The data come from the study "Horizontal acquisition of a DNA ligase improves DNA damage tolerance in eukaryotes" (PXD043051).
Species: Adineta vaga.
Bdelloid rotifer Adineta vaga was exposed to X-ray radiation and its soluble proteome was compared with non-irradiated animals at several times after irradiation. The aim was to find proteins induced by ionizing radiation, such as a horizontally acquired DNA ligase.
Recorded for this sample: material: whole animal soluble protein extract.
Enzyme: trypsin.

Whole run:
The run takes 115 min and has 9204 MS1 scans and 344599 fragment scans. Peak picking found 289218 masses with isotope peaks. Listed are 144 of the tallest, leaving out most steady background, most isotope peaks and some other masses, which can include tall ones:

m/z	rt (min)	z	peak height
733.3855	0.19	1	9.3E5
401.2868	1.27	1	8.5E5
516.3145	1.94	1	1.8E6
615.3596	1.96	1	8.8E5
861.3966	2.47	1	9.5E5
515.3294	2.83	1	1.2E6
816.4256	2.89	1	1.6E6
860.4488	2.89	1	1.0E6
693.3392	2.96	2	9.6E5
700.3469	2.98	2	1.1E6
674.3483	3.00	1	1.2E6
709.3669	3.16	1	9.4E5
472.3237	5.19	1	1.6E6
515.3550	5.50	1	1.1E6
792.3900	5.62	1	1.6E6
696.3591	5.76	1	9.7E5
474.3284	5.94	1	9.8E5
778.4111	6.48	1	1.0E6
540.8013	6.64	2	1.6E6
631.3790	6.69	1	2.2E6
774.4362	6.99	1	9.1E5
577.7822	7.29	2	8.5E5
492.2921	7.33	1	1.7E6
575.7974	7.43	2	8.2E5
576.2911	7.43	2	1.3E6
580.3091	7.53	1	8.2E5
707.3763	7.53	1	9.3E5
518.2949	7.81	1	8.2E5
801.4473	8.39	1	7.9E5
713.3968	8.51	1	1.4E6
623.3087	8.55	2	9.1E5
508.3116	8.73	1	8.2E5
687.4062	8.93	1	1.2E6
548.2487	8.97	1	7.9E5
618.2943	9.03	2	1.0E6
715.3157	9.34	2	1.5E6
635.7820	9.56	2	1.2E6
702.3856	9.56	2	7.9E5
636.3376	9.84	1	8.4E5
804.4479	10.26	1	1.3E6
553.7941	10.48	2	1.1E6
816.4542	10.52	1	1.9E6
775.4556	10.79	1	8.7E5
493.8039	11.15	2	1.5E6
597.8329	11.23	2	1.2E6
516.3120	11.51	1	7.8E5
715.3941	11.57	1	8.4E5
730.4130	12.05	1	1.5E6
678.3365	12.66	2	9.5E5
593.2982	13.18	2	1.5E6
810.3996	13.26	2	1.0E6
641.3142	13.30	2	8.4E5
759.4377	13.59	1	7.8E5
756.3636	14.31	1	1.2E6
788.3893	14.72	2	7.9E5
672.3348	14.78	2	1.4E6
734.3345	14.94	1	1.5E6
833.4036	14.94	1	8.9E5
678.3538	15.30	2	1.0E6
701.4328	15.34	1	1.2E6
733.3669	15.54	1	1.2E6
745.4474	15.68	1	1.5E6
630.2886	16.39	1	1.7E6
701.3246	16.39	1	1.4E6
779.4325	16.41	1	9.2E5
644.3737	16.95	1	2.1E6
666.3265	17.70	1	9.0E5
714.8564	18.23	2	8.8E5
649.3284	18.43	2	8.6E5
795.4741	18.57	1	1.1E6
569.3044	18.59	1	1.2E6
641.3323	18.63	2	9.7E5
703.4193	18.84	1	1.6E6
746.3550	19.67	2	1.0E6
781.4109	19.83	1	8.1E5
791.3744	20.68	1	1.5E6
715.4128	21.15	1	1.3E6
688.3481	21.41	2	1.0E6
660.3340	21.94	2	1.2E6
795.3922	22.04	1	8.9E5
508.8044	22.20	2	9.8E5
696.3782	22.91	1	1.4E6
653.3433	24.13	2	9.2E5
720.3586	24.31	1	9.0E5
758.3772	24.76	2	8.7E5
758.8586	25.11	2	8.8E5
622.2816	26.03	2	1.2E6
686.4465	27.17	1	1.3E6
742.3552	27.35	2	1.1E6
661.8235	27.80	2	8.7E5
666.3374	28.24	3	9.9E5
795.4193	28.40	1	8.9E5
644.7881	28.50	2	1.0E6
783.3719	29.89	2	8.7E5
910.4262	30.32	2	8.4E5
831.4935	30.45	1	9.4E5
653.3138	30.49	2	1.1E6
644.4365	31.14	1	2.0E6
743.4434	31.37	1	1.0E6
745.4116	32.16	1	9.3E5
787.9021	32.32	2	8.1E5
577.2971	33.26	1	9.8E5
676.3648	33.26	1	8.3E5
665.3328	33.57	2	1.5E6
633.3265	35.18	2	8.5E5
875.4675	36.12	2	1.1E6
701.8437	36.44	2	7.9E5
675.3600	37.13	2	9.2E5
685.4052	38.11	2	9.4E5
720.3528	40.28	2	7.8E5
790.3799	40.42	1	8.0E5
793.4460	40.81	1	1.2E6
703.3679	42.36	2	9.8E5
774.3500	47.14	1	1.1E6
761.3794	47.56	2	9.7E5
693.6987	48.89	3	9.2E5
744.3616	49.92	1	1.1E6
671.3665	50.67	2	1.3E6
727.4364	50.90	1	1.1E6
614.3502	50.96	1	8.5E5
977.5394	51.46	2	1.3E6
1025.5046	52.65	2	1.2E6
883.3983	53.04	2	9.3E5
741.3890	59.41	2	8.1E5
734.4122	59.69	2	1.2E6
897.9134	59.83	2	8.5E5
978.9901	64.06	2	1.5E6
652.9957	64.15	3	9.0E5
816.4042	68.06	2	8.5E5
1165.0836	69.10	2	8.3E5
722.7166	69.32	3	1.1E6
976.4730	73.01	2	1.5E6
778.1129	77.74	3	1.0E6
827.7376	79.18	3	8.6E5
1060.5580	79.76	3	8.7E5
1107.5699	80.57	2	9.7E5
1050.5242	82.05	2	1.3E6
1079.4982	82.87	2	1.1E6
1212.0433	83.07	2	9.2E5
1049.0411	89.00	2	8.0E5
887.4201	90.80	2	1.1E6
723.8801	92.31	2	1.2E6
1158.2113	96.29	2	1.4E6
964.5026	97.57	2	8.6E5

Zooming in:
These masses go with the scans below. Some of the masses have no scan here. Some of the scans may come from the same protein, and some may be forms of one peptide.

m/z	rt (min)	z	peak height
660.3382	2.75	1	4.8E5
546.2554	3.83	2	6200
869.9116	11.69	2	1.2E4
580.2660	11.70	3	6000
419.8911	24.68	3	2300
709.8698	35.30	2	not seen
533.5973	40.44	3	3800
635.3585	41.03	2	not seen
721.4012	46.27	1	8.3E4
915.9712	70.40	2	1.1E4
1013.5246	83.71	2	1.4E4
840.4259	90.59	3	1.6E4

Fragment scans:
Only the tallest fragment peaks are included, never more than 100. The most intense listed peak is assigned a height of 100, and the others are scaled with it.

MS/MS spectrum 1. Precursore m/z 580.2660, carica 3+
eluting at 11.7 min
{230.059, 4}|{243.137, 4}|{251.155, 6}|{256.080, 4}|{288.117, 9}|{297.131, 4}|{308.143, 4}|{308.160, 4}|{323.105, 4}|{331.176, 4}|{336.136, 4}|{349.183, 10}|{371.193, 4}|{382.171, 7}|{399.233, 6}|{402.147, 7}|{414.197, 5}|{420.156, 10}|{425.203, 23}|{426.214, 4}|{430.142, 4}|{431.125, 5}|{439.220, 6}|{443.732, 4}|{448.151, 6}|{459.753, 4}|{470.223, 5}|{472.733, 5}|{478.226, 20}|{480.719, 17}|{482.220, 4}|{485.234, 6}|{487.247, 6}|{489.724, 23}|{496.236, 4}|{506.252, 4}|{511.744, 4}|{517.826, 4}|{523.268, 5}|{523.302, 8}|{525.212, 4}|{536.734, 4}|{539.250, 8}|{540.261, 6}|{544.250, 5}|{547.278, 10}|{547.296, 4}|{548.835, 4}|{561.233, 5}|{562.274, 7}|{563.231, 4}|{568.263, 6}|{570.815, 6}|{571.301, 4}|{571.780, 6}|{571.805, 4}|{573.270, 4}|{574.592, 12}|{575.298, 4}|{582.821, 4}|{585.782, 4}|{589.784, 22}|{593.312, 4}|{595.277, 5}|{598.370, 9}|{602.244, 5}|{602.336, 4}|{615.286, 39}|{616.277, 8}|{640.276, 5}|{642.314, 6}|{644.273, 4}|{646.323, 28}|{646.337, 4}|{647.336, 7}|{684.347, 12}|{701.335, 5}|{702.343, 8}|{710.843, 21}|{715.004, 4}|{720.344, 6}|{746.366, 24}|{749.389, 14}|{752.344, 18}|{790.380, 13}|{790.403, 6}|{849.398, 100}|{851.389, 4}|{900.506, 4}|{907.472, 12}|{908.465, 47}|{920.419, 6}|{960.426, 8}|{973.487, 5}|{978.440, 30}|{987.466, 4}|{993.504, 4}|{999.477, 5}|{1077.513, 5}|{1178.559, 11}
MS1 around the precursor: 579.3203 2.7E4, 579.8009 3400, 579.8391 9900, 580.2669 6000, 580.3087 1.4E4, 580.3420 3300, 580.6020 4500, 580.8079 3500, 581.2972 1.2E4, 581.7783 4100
Interpretation: C[+57.0215]SAELTVEPHHESSR
Certainty: secure
Annotated peaks:
* 349.183 = y3
* 478.226 = y4
* 615.286 = y5
* 308.143 = y5²⁺
* 752.344 = y6
* 849.398 = y7
* 425.203 = y7²⁺
* 978.440 = y8
* 489.724 = y8²⁺
* 1077.513 = y9
* 1178.559 = y10
* 589.784 = y10²⁺
* 646.323 = y11²⁺
* 710.843 = y12²⁺
* 746.366 = y13²⁺
* 448.151 = b4
* 561.233 = b5
* 331.176 = y3-H2O
* 960.426 = y8-H2O
* 480.719 = y8-H2O²⁺
* 230.059 = b2-H2O
* 430.142 = b4-H2O
* 644.273 = b6-H2O
* 420.156 = a4
* 574.592 = parent-NH3³⁺
* 243.137 = int(EL)

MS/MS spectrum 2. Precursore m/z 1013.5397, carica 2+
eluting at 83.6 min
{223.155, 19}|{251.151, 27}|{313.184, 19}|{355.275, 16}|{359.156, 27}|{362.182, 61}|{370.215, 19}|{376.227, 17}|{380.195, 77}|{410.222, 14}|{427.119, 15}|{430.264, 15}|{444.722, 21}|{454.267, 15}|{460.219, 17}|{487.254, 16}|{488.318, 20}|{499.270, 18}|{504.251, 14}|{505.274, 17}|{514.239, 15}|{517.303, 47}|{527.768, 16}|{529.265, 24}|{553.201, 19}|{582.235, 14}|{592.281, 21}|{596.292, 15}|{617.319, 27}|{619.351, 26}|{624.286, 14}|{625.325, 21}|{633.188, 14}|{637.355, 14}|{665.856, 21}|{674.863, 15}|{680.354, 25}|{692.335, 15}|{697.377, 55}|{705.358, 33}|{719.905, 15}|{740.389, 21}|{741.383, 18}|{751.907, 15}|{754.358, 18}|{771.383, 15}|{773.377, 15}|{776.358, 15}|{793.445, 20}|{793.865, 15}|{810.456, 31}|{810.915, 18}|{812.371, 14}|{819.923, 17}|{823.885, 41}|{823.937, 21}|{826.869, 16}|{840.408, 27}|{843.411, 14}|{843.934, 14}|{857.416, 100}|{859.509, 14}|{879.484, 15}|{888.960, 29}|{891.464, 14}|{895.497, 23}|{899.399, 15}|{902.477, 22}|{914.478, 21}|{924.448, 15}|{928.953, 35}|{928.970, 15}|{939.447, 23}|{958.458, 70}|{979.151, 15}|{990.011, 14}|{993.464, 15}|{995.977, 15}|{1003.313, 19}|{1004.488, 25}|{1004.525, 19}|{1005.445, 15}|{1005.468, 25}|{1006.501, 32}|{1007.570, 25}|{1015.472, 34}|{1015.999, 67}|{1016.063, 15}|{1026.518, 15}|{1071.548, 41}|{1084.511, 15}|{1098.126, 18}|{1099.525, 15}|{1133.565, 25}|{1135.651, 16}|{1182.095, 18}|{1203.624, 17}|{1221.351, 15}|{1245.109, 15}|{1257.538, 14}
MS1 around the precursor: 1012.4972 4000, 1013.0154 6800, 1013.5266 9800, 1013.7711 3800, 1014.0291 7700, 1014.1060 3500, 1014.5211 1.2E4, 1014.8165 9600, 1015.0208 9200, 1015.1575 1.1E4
Interpretation: HIEPDIWQLTIYGAIEK
Certainty: secure
Annotated peaks:
* 517.303 = y5
* 680.354 = y6
* 793.445 = y7
* 1007.570 = y9
* 1135.651 = y10
* 823.937 = y14²⁺
* 251.151 = b2
* 380.195 = b3
* 592.281 = b5
* 705.358 = b6
* 617.319 = b10²⁺
* 362.182 = b3-H2O
* 810.915 = b14-NH3²⁺
* 223.155 = a2
* 1004.525 = parent-H2O²⁺

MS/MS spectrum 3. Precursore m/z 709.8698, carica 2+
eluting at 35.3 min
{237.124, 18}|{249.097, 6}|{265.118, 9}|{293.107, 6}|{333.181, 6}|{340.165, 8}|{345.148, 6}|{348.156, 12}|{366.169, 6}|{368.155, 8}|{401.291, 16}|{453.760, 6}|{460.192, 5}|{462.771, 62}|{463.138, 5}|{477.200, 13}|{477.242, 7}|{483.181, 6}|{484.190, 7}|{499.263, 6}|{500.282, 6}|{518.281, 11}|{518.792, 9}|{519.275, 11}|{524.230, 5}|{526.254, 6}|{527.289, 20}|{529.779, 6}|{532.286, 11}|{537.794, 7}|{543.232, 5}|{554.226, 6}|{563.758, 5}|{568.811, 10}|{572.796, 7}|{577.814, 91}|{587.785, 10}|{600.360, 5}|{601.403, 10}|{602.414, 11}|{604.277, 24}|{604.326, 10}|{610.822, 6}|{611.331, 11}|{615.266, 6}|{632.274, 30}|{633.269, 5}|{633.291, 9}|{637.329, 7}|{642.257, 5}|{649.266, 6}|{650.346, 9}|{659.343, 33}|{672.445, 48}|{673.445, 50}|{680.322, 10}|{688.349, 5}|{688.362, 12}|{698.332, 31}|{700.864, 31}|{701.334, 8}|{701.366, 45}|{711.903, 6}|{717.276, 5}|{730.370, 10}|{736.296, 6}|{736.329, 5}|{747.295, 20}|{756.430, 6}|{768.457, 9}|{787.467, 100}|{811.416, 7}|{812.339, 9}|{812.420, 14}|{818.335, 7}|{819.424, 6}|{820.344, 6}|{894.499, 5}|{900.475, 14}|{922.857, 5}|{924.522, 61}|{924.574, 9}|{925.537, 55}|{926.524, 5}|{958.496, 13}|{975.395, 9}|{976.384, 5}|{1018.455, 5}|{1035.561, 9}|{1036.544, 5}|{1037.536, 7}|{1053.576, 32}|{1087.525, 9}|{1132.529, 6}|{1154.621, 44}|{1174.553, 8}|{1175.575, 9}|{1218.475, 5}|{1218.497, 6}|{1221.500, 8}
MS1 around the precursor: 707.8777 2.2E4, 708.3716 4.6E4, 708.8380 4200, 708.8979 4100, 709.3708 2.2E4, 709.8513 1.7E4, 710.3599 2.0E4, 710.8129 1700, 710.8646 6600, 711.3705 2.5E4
Interpretation: TYTEHDASLIIR
Certainty: secure
Annotated peaks:
* 401.291 = y3
* 601.403 = y5
* 672.445 = y6
* 787.467 = y7
* 924.522 = y8
* 462.771 = y8²⁺
* 1053.576 = y9
* 527.289 = y9²⁺
* 1154.621 = y10
* 577.814 = y10²⁺
* 659.343 = y11²⁺
* 265.118 = b2
* 366.169 = b3
* 632.274 = b5
* 747.295 = b6
* 818.335 = b7
* 1018.455 = b9
* 453.760 = y8-H2O²⁺
* 1035.561 = y9-H2O
* 1036.544 = y9-NH3
* 518.281 = y9-H2O²⁺
* 568.811 = y10-H2O²⁺
* 650.346 = y11-H2O²⁺
* 348.156 = b3-H2O
* 477.200 = b4-H2O
* 237.124 = a2
* 604.277 = a5
* 700.864 = parent-H2O²⁺
* 701.366 = parent-NH3²⁺
* 368.155 = int(TEH)

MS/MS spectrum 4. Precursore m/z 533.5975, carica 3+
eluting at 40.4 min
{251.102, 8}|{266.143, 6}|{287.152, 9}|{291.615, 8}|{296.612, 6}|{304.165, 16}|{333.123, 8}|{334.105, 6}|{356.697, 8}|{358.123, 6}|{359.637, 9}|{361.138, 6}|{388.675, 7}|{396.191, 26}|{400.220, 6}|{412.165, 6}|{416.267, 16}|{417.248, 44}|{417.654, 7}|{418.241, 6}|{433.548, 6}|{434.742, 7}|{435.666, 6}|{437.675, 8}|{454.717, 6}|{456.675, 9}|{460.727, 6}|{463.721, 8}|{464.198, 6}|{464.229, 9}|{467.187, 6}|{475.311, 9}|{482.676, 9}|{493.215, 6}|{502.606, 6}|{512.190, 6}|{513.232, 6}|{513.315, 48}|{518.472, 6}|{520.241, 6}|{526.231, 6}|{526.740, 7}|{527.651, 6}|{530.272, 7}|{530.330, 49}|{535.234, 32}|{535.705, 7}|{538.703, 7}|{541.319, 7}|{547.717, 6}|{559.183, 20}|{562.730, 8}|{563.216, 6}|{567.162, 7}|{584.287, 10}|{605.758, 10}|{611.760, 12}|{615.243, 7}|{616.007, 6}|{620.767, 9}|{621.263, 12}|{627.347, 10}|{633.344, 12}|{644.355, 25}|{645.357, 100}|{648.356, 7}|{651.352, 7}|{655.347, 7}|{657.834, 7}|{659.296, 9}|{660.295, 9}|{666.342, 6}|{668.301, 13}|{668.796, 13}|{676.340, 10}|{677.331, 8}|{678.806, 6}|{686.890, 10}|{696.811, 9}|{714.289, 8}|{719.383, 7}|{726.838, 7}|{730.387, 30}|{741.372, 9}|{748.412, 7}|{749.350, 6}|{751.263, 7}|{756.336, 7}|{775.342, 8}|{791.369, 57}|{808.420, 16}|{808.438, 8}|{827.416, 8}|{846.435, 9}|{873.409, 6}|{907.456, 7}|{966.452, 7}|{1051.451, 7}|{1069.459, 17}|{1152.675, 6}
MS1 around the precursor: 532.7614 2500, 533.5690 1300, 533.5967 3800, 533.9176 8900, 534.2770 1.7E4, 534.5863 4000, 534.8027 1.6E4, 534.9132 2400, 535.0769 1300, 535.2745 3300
Interpretation: KRFDEDYDILER
Certainty: secure
Annotated peaks:
* 304.165 = y2
* 417.248 = y3
* 530.330 = y4
* 645.357 = y5
* 808.420 = y6
* 676.340 = b5
* 791.369 = b6
* 396.191 = b6²⁺
* 1069.459 = b8
* 535.234 = b8²⁺
* 400.220 = y3-NH3
* 627.347 = y5-H2O
* 726.838 = y11-H2O²⁺
* 530.272 = b4-NH3
* 1051.451 = b8-H2O
* 526.231 = b8-H2O²⁺

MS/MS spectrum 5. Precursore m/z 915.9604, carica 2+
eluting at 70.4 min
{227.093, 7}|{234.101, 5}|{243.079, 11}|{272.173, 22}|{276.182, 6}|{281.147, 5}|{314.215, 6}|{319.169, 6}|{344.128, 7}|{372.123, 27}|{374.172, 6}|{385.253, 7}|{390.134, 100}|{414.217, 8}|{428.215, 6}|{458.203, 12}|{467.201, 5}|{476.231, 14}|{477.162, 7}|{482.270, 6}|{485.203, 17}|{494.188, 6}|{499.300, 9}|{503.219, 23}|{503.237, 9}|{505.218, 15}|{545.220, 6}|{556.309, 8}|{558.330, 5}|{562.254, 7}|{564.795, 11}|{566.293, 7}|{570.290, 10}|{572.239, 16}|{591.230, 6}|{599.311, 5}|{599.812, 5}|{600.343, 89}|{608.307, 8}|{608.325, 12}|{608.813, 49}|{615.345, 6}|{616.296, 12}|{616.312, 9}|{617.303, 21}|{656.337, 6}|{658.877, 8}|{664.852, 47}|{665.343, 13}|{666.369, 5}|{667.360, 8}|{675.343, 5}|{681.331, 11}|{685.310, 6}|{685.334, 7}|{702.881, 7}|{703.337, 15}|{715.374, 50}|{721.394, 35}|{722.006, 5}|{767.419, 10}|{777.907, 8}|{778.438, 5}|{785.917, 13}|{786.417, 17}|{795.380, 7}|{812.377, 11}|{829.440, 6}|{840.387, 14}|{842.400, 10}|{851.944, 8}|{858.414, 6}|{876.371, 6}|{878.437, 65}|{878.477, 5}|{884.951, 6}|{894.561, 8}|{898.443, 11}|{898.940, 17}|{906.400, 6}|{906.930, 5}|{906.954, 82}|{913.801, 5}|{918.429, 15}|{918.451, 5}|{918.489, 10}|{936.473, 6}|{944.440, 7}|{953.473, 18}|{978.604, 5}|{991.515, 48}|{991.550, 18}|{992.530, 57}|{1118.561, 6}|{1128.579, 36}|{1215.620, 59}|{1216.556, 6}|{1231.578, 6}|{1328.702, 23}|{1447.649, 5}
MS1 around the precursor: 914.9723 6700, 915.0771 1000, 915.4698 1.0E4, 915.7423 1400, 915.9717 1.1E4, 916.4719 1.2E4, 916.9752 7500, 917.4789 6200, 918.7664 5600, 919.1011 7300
Interpretation: unidentified

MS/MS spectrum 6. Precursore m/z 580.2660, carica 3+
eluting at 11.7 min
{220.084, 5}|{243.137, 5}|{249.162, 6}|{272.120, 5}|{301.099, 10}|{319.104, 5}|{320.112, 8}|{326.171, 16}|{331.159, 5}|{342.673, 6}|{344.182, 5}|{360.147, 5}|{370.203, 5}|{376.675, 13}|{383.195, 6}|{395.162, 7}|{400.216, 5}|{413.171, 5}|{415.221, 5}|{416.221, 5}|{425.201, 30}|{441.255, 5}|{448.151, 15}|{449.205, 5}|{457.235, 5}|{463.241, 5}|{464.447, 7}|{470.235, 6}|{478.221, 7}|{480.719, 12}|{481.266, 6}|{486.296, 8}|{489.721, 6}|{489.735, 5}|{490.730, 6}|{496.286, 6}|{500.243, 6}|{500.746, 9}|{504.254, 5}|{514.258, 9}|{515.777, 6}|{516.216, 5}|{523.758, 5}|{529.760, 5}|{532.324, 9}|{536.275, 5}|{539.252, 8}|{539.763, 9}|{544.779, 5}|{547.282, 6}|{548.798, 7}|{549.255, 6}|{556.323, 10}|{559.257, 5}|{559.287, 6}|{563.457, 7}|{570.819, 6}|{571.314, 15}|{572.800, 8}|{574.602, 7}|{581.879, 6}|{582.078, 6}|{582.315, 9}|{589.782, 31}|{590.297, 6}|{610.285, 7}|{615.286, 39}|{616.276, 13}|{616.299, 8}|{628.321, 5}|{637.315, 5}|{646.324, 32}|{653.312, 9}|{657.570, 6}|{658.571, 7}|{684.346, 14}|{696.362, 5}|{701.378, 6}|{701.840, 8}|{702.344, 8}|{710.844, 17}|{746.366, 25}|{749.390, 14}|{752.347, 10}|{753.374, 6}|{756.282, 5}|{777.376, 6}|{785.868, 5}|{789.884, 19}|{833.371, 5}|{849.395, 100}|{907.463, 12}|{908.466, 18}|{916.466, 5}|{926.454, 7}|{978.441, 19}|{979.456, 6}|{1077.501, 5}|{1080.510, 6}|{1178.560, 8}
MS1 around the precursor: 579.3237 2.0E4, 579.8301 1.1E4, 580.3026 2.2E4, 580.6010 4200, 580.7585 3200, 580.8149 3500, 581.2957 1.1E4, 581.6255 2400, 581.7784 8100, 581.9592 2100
The same precursor as scan 1 and at about the same time. Recurring here: scan 1's y8, y8²⁺, y9, y10, y10²⁺, y11²⁺, y12²⁺ and y13²⁺.
Interpretation: C[+57.0215]SAELTVEPHHESSR
Certainty: secure
Annotated peaks:
* 478.221 = y4
* 615.286 = y5
* 752.347 = y6
* 376.675 = y6²⁺
* 849.395 = y7
* 425.201 = y7²⁺
* 978.441 = y8
* 489.721 = y8²⁺
* 1077.501 = y9
* 539.252 = y9²⁺
* 1178.560 = y10
* 589.782 = y10²⁺
* 646.324 = y11²⁺
* 710.844 = y12²⁺
* 746.366 = y13²⁺
* 789.884 = y14²⁺
* 319.104 = b3
* 448.151 = b4
* 480.719 = y8-H2O²⁺
* 637.315 = y11-H2O²⁺
* 701.840 = y12-H2O²⁺
* 702.344 = y12-NH3²⁺
* 301.099 = b3-H2O
* 326.171 = int(VEP)
* 344.182 = int(ELT)
* 415.221 = int(AELT)

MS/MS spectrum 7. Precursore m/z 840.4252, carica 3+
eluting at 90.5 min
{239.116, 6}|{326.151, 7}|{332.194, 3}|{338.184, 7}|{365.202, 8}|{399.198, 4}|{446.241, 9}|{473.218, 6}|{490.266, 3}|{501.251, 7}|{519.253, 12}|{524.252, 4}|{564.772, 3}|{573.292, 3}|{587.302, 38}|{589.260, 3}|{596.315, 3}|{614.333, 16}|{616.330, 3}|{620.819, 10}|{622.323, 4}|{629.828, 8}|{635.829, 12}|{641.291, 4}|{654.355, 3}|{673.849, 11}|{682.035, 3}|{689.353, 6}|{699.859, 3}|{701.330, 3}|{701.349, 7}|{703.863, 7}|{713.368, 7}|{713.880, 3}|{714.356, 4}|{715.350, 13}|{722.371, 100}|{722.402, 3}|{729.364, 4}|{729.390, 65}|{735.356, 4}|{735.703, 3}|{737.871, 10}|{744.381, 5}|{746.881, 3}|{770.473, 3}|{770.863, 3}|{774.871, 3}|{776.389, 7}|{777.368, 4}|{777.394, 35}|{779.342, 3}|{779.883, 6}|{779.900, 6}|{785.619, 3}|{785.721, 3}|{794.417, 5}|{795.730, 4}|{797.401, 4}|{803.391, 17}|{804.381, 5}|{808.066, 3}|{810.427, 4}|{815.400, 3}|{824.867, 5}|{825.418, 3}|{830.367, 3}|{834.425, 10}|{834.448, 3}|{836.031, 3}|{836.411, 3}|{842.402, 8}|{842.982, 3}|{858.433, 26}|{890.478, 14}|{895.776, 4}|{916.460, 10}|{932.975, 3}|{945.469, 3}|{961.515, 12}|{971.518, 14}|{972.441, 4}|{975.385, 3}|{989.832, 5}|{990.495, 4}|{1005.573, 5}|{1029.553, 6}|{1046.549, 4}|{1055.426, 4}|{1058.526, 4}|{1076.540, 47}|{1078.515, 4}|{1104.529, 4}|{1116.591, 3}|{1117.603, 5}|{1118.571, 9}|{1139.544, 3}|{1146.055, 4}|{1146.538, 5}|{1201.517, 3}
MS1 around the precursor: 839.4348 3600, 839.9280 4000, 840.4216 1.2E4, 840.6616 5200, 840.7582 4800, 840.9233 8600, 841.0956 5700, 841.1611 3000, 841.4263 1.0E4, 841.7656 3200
Interpretation: HTVYLYLADPPMFLEPLQDTR
Certainty: secure
Annotated peaks:
* 519.253 = y4
* 729.390 = y6
* 365.202 = y6²⁺
* 858.433 = y7
* 971.518 = y8
* 673.849 = y11²⁺
* 722.371 = y12²⁺
* 779.883 = y13²⁺
* 815.400 = y14²⁺
* 239.116 = b2
* 338.184 = b3
* 501.251 = b4
* 614.333 = b5
* 777.394 = b6
* 890.478 = b7
* 961.515 = b8
* 1076.540 = b9
* 587.302 = b10²⁺
* 635.829 = b11²⁺
* 701.349 = b12²⁺
* 713.368 = y12-H2O²⁺
* 596.315 = b5-H2O
* 1058.526 = b9-H2O
* 834.425 = parent-H2O³⁺
* 715.350 = int(PPMFLE)

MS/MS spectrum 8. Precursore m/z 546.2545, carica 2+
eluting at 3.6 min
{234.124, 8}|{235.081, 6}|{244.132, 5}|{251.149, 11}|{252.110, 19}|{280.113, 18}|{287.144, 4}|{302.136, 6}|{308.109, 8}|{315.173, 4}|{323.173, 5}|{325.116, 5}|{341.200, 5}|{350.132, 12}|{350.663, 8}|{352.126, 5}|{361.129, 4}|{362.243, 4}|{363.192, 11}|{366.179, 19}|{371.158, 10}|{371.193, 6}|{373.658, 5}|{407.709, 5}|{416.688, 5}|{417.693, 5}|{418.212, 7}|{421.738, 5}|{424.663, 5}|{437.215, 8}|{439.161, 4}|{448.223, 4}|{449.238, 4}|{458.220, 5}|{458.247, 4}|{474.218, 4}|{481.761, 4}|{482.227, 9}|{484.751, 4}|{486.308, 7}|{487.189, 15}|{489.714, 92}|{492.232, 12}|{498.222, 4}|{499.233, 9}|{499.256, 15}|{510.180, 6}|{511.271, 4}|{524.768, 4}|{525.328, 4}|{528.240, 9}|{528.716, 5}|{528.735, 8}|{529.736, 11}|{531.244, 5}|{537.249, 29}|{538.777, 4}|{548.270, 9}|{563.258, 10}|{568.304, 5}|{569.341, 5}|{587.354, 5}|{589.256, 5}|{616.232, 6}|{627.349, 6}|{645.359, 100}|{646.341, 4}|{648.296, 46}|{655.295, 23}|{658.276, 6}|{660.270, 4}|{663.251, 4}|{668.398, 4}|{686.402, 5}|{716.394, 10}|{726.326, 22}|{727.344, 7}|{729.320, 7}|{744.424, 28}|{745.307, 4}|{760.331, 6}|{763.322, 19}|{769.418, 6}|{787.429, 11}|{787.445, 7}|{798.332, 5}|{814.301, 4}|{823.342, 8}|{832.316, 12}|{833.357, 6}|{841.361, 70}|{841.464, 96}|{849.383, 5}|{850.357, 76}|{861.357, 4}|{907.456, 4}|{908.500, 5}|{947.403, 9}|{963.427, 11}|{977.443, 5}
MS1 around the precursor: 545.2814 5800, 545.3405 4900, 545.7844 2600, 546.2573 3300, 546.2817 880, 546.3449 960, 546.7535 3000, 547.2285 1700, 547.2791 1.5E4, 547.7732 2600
Interpretation: LHDAYETDK
Certainty: secure
Annotated peaks:
* 363.192 = y3
* 492.232 = y4
* 655.295 = y5
* 726.326 = y6
* 841.361 = y7
* 489.714 = y8²⁺
* 251.149 = b2
* 366.179 = b3
* 437.215 = b4
* 729.320 = b6
* 244.132 = y2-H2O
* 474.218 = y4-H2O
* 823.342 = y7-H2O
* 537.249 = parent-H2O²⁺

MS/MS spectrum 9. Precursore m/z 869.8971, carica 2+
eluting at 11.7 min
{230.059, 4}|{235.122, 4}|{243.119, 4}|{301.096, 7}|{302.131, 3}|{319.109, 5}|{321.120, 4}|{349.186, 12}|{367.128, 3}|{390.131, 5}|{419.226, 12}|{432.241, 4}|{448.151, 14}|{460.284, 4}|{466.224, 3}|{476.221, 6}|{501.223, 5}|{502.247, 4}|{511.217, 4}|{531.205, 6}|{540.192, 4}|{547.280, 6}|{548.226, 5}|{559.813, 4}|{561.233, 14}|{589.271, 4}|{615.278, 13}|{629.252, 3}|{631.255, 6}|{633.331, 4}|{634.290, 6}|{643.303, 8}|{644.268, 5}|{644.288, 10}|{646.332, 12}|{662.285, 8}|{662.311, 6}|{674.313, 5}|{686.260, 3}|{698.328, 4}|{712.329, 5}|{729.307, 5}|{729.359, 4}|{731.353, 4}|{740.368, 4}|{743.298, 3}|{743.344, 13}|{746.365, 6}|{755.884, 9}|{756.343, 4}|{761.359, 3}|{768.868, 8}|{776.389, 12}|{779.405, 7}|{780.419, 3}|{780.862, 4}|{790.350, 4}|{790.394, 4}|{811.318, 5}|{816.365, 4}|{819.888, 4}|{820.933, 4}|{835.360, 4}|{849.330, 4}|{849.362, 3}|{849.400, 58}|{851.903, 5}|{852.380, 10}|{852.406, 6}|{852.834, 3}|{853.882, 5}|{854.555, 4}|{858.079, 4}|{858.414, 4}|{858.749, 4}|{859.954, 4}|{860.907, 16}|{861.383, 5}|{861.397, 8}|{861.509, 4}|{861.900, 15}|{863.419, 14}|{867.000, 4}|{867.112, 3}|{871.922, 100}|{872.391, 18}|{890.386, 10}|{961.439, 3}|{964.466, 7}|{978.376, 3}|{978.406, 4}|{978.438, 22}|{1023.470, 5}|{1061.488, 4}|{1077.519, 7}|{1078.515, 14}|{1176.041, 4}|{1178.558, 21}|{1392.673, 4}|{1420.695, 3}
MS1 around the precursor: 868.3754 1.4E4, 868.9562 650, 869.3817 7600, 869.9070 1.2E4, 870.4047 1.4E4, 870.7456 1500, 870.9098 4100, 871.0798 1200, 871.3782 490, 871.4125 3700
The same neutral mass as scan 1, at another charge and at about the same time. Shared peaks include that scan's y3, y5, y7, y8, y9, y10, y11²⁺ and y13²⁺.
Interpretation: C[+57.0215]SAELTVEPHHESSR
Certainty: secure
Annotated peaks:
* 349.186 = y3
* 615.278 = y5
* 849.400 = y7
* 978.438 = y8
* 1077.519 = y9
* 1178.558 = y10
* 646.332 = y11²⁺
* 1420.695 = y12
* 746.365 = y13²⁺
* 319.109 = b3
* 448.151 = b4
* 561.233 = b5
* 662.285 = b6
* 761.359 = b7
* 890.386 = b8
* 780.862 = y14-H2O²⁺
* 230.059 = b2-H2O
* 301.096 = b3-H2O
* 644.268 = b6-H2O
* 743.344 = b7-H2O
* 872.391 = b8-H2O
* 634.290 = a6
* 861.383 = parent-NH3²⁺
* 501.223 = int(EPHH)

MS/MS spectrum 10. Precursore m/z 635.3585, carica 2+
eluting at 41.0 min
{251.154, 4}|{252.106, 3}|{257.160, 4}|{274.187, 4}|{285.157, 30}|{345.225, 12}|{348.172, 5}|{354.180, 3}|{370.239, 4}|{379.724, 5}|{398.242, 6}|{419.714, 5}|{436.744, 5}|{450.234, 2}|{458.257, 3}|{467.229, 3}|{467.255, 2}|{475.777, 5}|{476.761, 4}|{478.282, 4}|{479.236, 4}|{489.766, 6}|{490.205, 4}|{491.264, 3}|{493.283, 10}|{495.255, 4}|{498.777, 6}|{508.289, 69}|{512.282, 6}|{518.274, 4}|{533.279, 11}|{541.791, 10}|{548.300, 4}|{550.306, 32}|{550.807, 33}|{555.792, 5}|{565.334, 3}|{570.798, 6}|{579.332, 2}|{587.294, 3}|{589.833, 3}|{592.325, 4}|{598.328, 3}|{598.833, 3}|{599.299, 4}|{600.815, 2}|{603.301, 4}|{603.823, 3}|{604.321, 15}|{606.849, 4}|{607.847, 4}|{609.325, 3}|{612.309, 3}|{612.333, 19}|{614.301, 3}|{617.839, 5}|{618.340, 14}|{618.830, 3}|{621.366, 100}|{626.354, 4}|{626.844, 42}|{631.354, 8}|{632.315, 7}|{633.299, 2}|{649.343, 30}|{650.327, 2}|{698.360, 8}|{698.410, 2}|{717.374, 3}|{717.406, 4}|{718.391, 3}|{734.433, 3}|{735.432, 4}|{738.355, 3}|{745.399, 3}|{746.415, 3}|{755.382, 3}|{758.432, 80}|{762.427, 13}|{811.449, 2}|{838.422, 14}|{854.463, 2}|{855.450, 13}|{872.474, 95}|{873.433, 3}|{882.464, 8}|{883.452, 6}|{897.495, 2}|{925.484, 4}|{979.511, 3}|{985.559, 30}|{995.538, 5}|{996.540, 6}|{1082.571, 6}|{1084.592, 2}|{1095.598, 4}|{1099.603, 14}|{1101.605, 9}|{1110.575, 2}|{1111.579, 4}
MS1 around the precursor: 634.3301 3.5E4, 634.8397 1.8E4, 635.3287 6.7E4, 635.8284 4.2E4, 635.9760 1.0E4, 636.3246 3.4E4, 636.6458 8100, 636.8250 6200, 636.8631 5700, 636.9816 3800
Interpretation: GLNLNHIYAVR
Certainty: secure
Annotated peaks:
* 274.187 = y2
* 345.225 = y3
* 508.289 = y4
* 621.366 = y5
* 758.432 = y6
* 379.724 = y6²⁺
* 872.474 = y7
* 436.744 = y7²⁺
* 985.559 = y8
* 493.283 = y8²⁺
* 1099.603 = y9
* 550.306 = y9²⁺
* 606.849 = y10²⁺
* 285.157 = b3
* 398.242 = b4
* 512.282 = b5
* 649.343 = b6
* 762.427 = b7
* 925.484 = b8
* 996.540 = b9
* 1095.598 = b10
* 548.300 = b10²⁺
* 491.264 = y4-NH3
* 855.450 = y7-NH3
* 1082.571 = y9-NH3
* 541.791 = y9-NH3²⁺
* 598.328 = y10-NH3²⁺
* 495.255 = b5-NH3
* 632.315 = b6-NH3
* 745.399 = b7-NH3
* 979.511 = b9-NH3
* 489.766 = b9-H2O²⁺
* 257.160 = a3
* 734.433 = a7
* 897.495 = a8
* 626.354 = parent-H2O²⁺
* 626.844 = parent-NH3²⁺
* 479.236 = int(NLNH)
* 550.807 = y9²⁺+i
* 598.833 = y10-NH3²⁺+i

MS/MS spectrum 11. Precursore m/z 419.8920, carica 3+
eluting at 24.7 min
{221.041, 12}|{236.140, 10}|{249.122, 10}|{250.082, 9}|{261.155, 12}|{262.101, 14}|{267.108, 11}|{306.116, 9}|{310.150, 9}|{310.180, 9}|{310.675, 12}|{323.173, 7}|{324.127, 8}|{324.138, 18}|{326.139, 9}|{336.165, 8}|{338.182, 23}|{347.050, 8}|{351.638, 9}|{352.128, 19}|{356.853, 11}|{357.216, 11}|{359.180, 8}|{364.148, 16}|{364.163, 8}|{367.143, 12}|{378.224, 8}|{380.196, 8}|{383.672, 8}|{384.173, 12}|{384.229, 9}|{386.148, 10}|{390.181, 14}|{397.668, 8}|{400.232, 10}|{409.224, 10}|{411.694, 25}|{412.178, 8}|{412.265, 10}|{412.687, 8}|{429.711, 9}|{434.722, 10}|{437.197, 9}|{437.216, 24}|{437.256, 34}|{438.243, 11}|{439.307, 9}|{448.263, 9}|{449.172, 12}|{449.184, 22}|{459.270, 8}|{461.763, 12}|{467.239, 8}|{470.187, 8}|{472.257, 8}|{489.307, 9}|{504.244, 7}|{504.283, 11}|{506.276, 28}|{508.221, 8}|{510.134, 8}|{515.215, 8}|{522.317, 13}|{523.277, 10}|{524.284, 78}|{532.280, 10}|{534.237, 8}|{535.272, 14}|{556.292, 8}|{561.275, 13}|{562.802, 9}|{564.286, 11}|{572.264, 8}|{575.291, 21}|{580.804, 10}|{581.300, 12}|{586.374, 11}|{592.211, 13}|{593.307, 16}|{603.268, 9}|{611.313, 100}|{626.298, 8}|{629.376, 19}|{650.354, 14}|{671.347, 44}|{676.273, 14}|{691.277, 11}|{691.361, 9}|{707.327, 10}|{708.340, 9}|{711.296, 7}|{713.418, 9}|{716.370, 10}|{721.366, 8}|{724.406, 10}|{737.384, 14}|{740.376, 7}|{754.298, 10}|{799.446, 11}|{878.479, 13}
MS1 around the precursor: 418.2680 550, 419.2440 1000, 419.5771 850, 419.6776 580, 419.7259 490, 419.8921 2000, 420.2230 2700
Interpretation: IEHGPISSVYR
Certainty: secure
Annotated peaks:
* 338.182 = y2
* 437.256 = y3
* 524.284 = y4
* 611.313 = y5
* 724.406 = y6
* 878.479 = y8
* 380.196 = b3
* 437.216 = b4
* 506.276 = y4-H2O
* 593.307 = y5-H2O
* 564.286 = y10-NH3²⁺
* 716.370 = b7-H2O
* 409.224 = a4

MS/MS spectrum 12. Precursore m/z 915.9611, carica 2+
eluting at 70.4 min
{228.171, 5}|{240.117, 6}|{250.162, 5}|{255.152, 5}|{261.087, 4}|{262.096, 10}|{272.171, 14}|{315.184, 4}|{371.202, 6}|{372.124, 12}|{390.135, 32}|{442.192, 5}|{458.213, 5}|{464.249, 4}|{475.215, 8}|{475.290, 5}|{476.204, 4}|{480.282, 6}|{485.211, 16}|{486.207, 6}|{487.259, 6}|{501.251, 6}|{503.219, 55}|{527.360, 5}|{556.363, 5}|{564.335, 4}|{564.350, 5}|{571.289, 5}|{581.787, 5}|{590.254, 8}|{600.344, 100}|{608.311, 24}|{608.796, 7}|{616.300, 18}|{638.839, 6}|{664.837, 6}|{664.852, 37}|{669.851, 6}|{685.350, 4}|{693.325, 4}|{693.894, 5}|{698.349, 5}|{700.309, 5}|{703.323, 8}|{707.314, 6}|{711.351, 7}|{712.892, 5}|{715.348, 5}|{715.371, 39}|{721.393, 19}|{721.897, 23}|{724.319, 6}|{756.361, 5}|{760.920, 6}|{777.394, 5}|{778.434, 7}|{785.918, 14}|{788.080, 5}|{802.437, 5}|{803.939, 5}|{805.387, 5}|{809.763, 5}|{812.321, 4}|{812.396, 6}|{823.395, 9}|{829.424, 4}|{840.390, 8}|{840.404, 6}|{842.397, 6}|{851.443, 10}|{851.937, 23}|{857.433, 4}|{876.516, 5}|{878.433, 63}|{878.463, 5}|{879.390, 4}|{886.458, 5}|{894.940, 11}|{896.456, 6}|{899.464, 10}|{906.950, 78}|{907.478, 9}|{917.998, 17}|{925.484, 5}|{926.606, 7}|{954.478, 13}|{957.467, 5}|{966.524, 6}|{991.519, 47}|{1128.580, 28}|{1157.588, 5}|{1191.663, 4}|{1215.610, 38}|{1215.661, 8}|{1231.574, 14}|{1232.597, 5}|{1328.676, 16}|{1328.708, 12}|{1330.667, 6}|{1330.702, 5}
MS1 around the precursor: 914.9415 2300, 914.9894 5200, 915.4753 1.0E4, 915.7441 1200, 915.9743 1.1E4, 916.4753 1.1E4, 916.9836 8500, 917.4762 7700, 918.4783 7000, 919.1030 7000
Interpretation: EMEILSHLYD[+14.0157]SNIPR
Certainty: outside chance
Other candidates: EMEILSHLYDSNIPR[+14.0157], outside chance
Localization is not certain.
Annotated peaks for the first candidate:
* 272.171 = y2
* 715.371 = y6
* 878.433 = y7
* 991.519 = y8
* 1128.580 = y9
* 1215.610 = y10
* 608.311 = y10²⁺
* 1328.708 = y11
* 664.852 = y11²⁺
* 721.393 = y12²⁺
* 785.918 = y13²⁺
* 851.443 = y14²⁺
* 261.087 = b2
* 390.135 = b3
* 503.219 = b4
* 616.300 = b5
* 703.323 = b6
* 840.390 = b7
* 698.349 = y6-NH3
* 487.259 = y8-H2O²⁺
* 777.394 = y13-NH3²⁺
* 372.124 = b3-H2O
* 485.211 = b4-H2O
* 812.396 = a7
* 906.950 = parent-H2O²⁺
* 721.897 = y12²⁺+i

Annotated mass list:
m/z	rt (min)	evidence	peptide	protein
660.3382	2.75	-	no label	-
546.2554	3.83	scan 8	LHDAYETDK	Uncharacterized protein (A0A814UUX1)
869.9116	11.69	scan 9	C[+57.0215]SAELTVEPHHESSR	Uncharacterized protein (A0A814UUX1)
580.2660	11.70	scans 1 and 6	C[+57.0215]SAELTVEPHHESSR	Uncharacterized protein (A0A814UUX1)
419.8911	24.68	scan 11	IEHGPISSVYR	Uncharacterized protein (A0A814UUX1)
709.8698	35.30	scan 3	TYTEHDASLIIR	Uncharacterized protein (A0A814UUX1)
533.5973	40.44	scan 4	KRFDEDYDILER	Uncharacterized protein (A0A814UUX1)
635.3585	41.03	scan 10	GLNLNHIYAVR	Uncharacterized protein (A0A814UUX1)
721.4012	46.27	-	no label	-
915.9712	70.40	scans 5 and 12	EMEILSHLYD[+14.0157]SNIPR (only a guess)	Uncharacterized protein (A0A814UUX1), if the peptide is right
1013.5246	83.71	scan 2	HIEPDIWQLTIYGAIEK	Uncharacterized protein (A0A814UUX1)
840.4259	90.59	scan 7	HTVYLYLADPPMFLEPLQDTR	Uncharacterized protein (A0A814UUX1)

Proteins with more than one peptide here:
- Scans 1, 2, 3, 4, 6, 7, 8, 9, 10 and 11: 8 peptides of Uncharacterized protein (EDS130_LOCUS24124, A0A814UUX1, Adineta ricciae). These scans cover residues 13530-13544, 13629-13639, 13777-13797, 13837-13853, 13899-13921, 13963-13971 and 13994-14005 of its 14971 residues. Scan 12 may belong here too.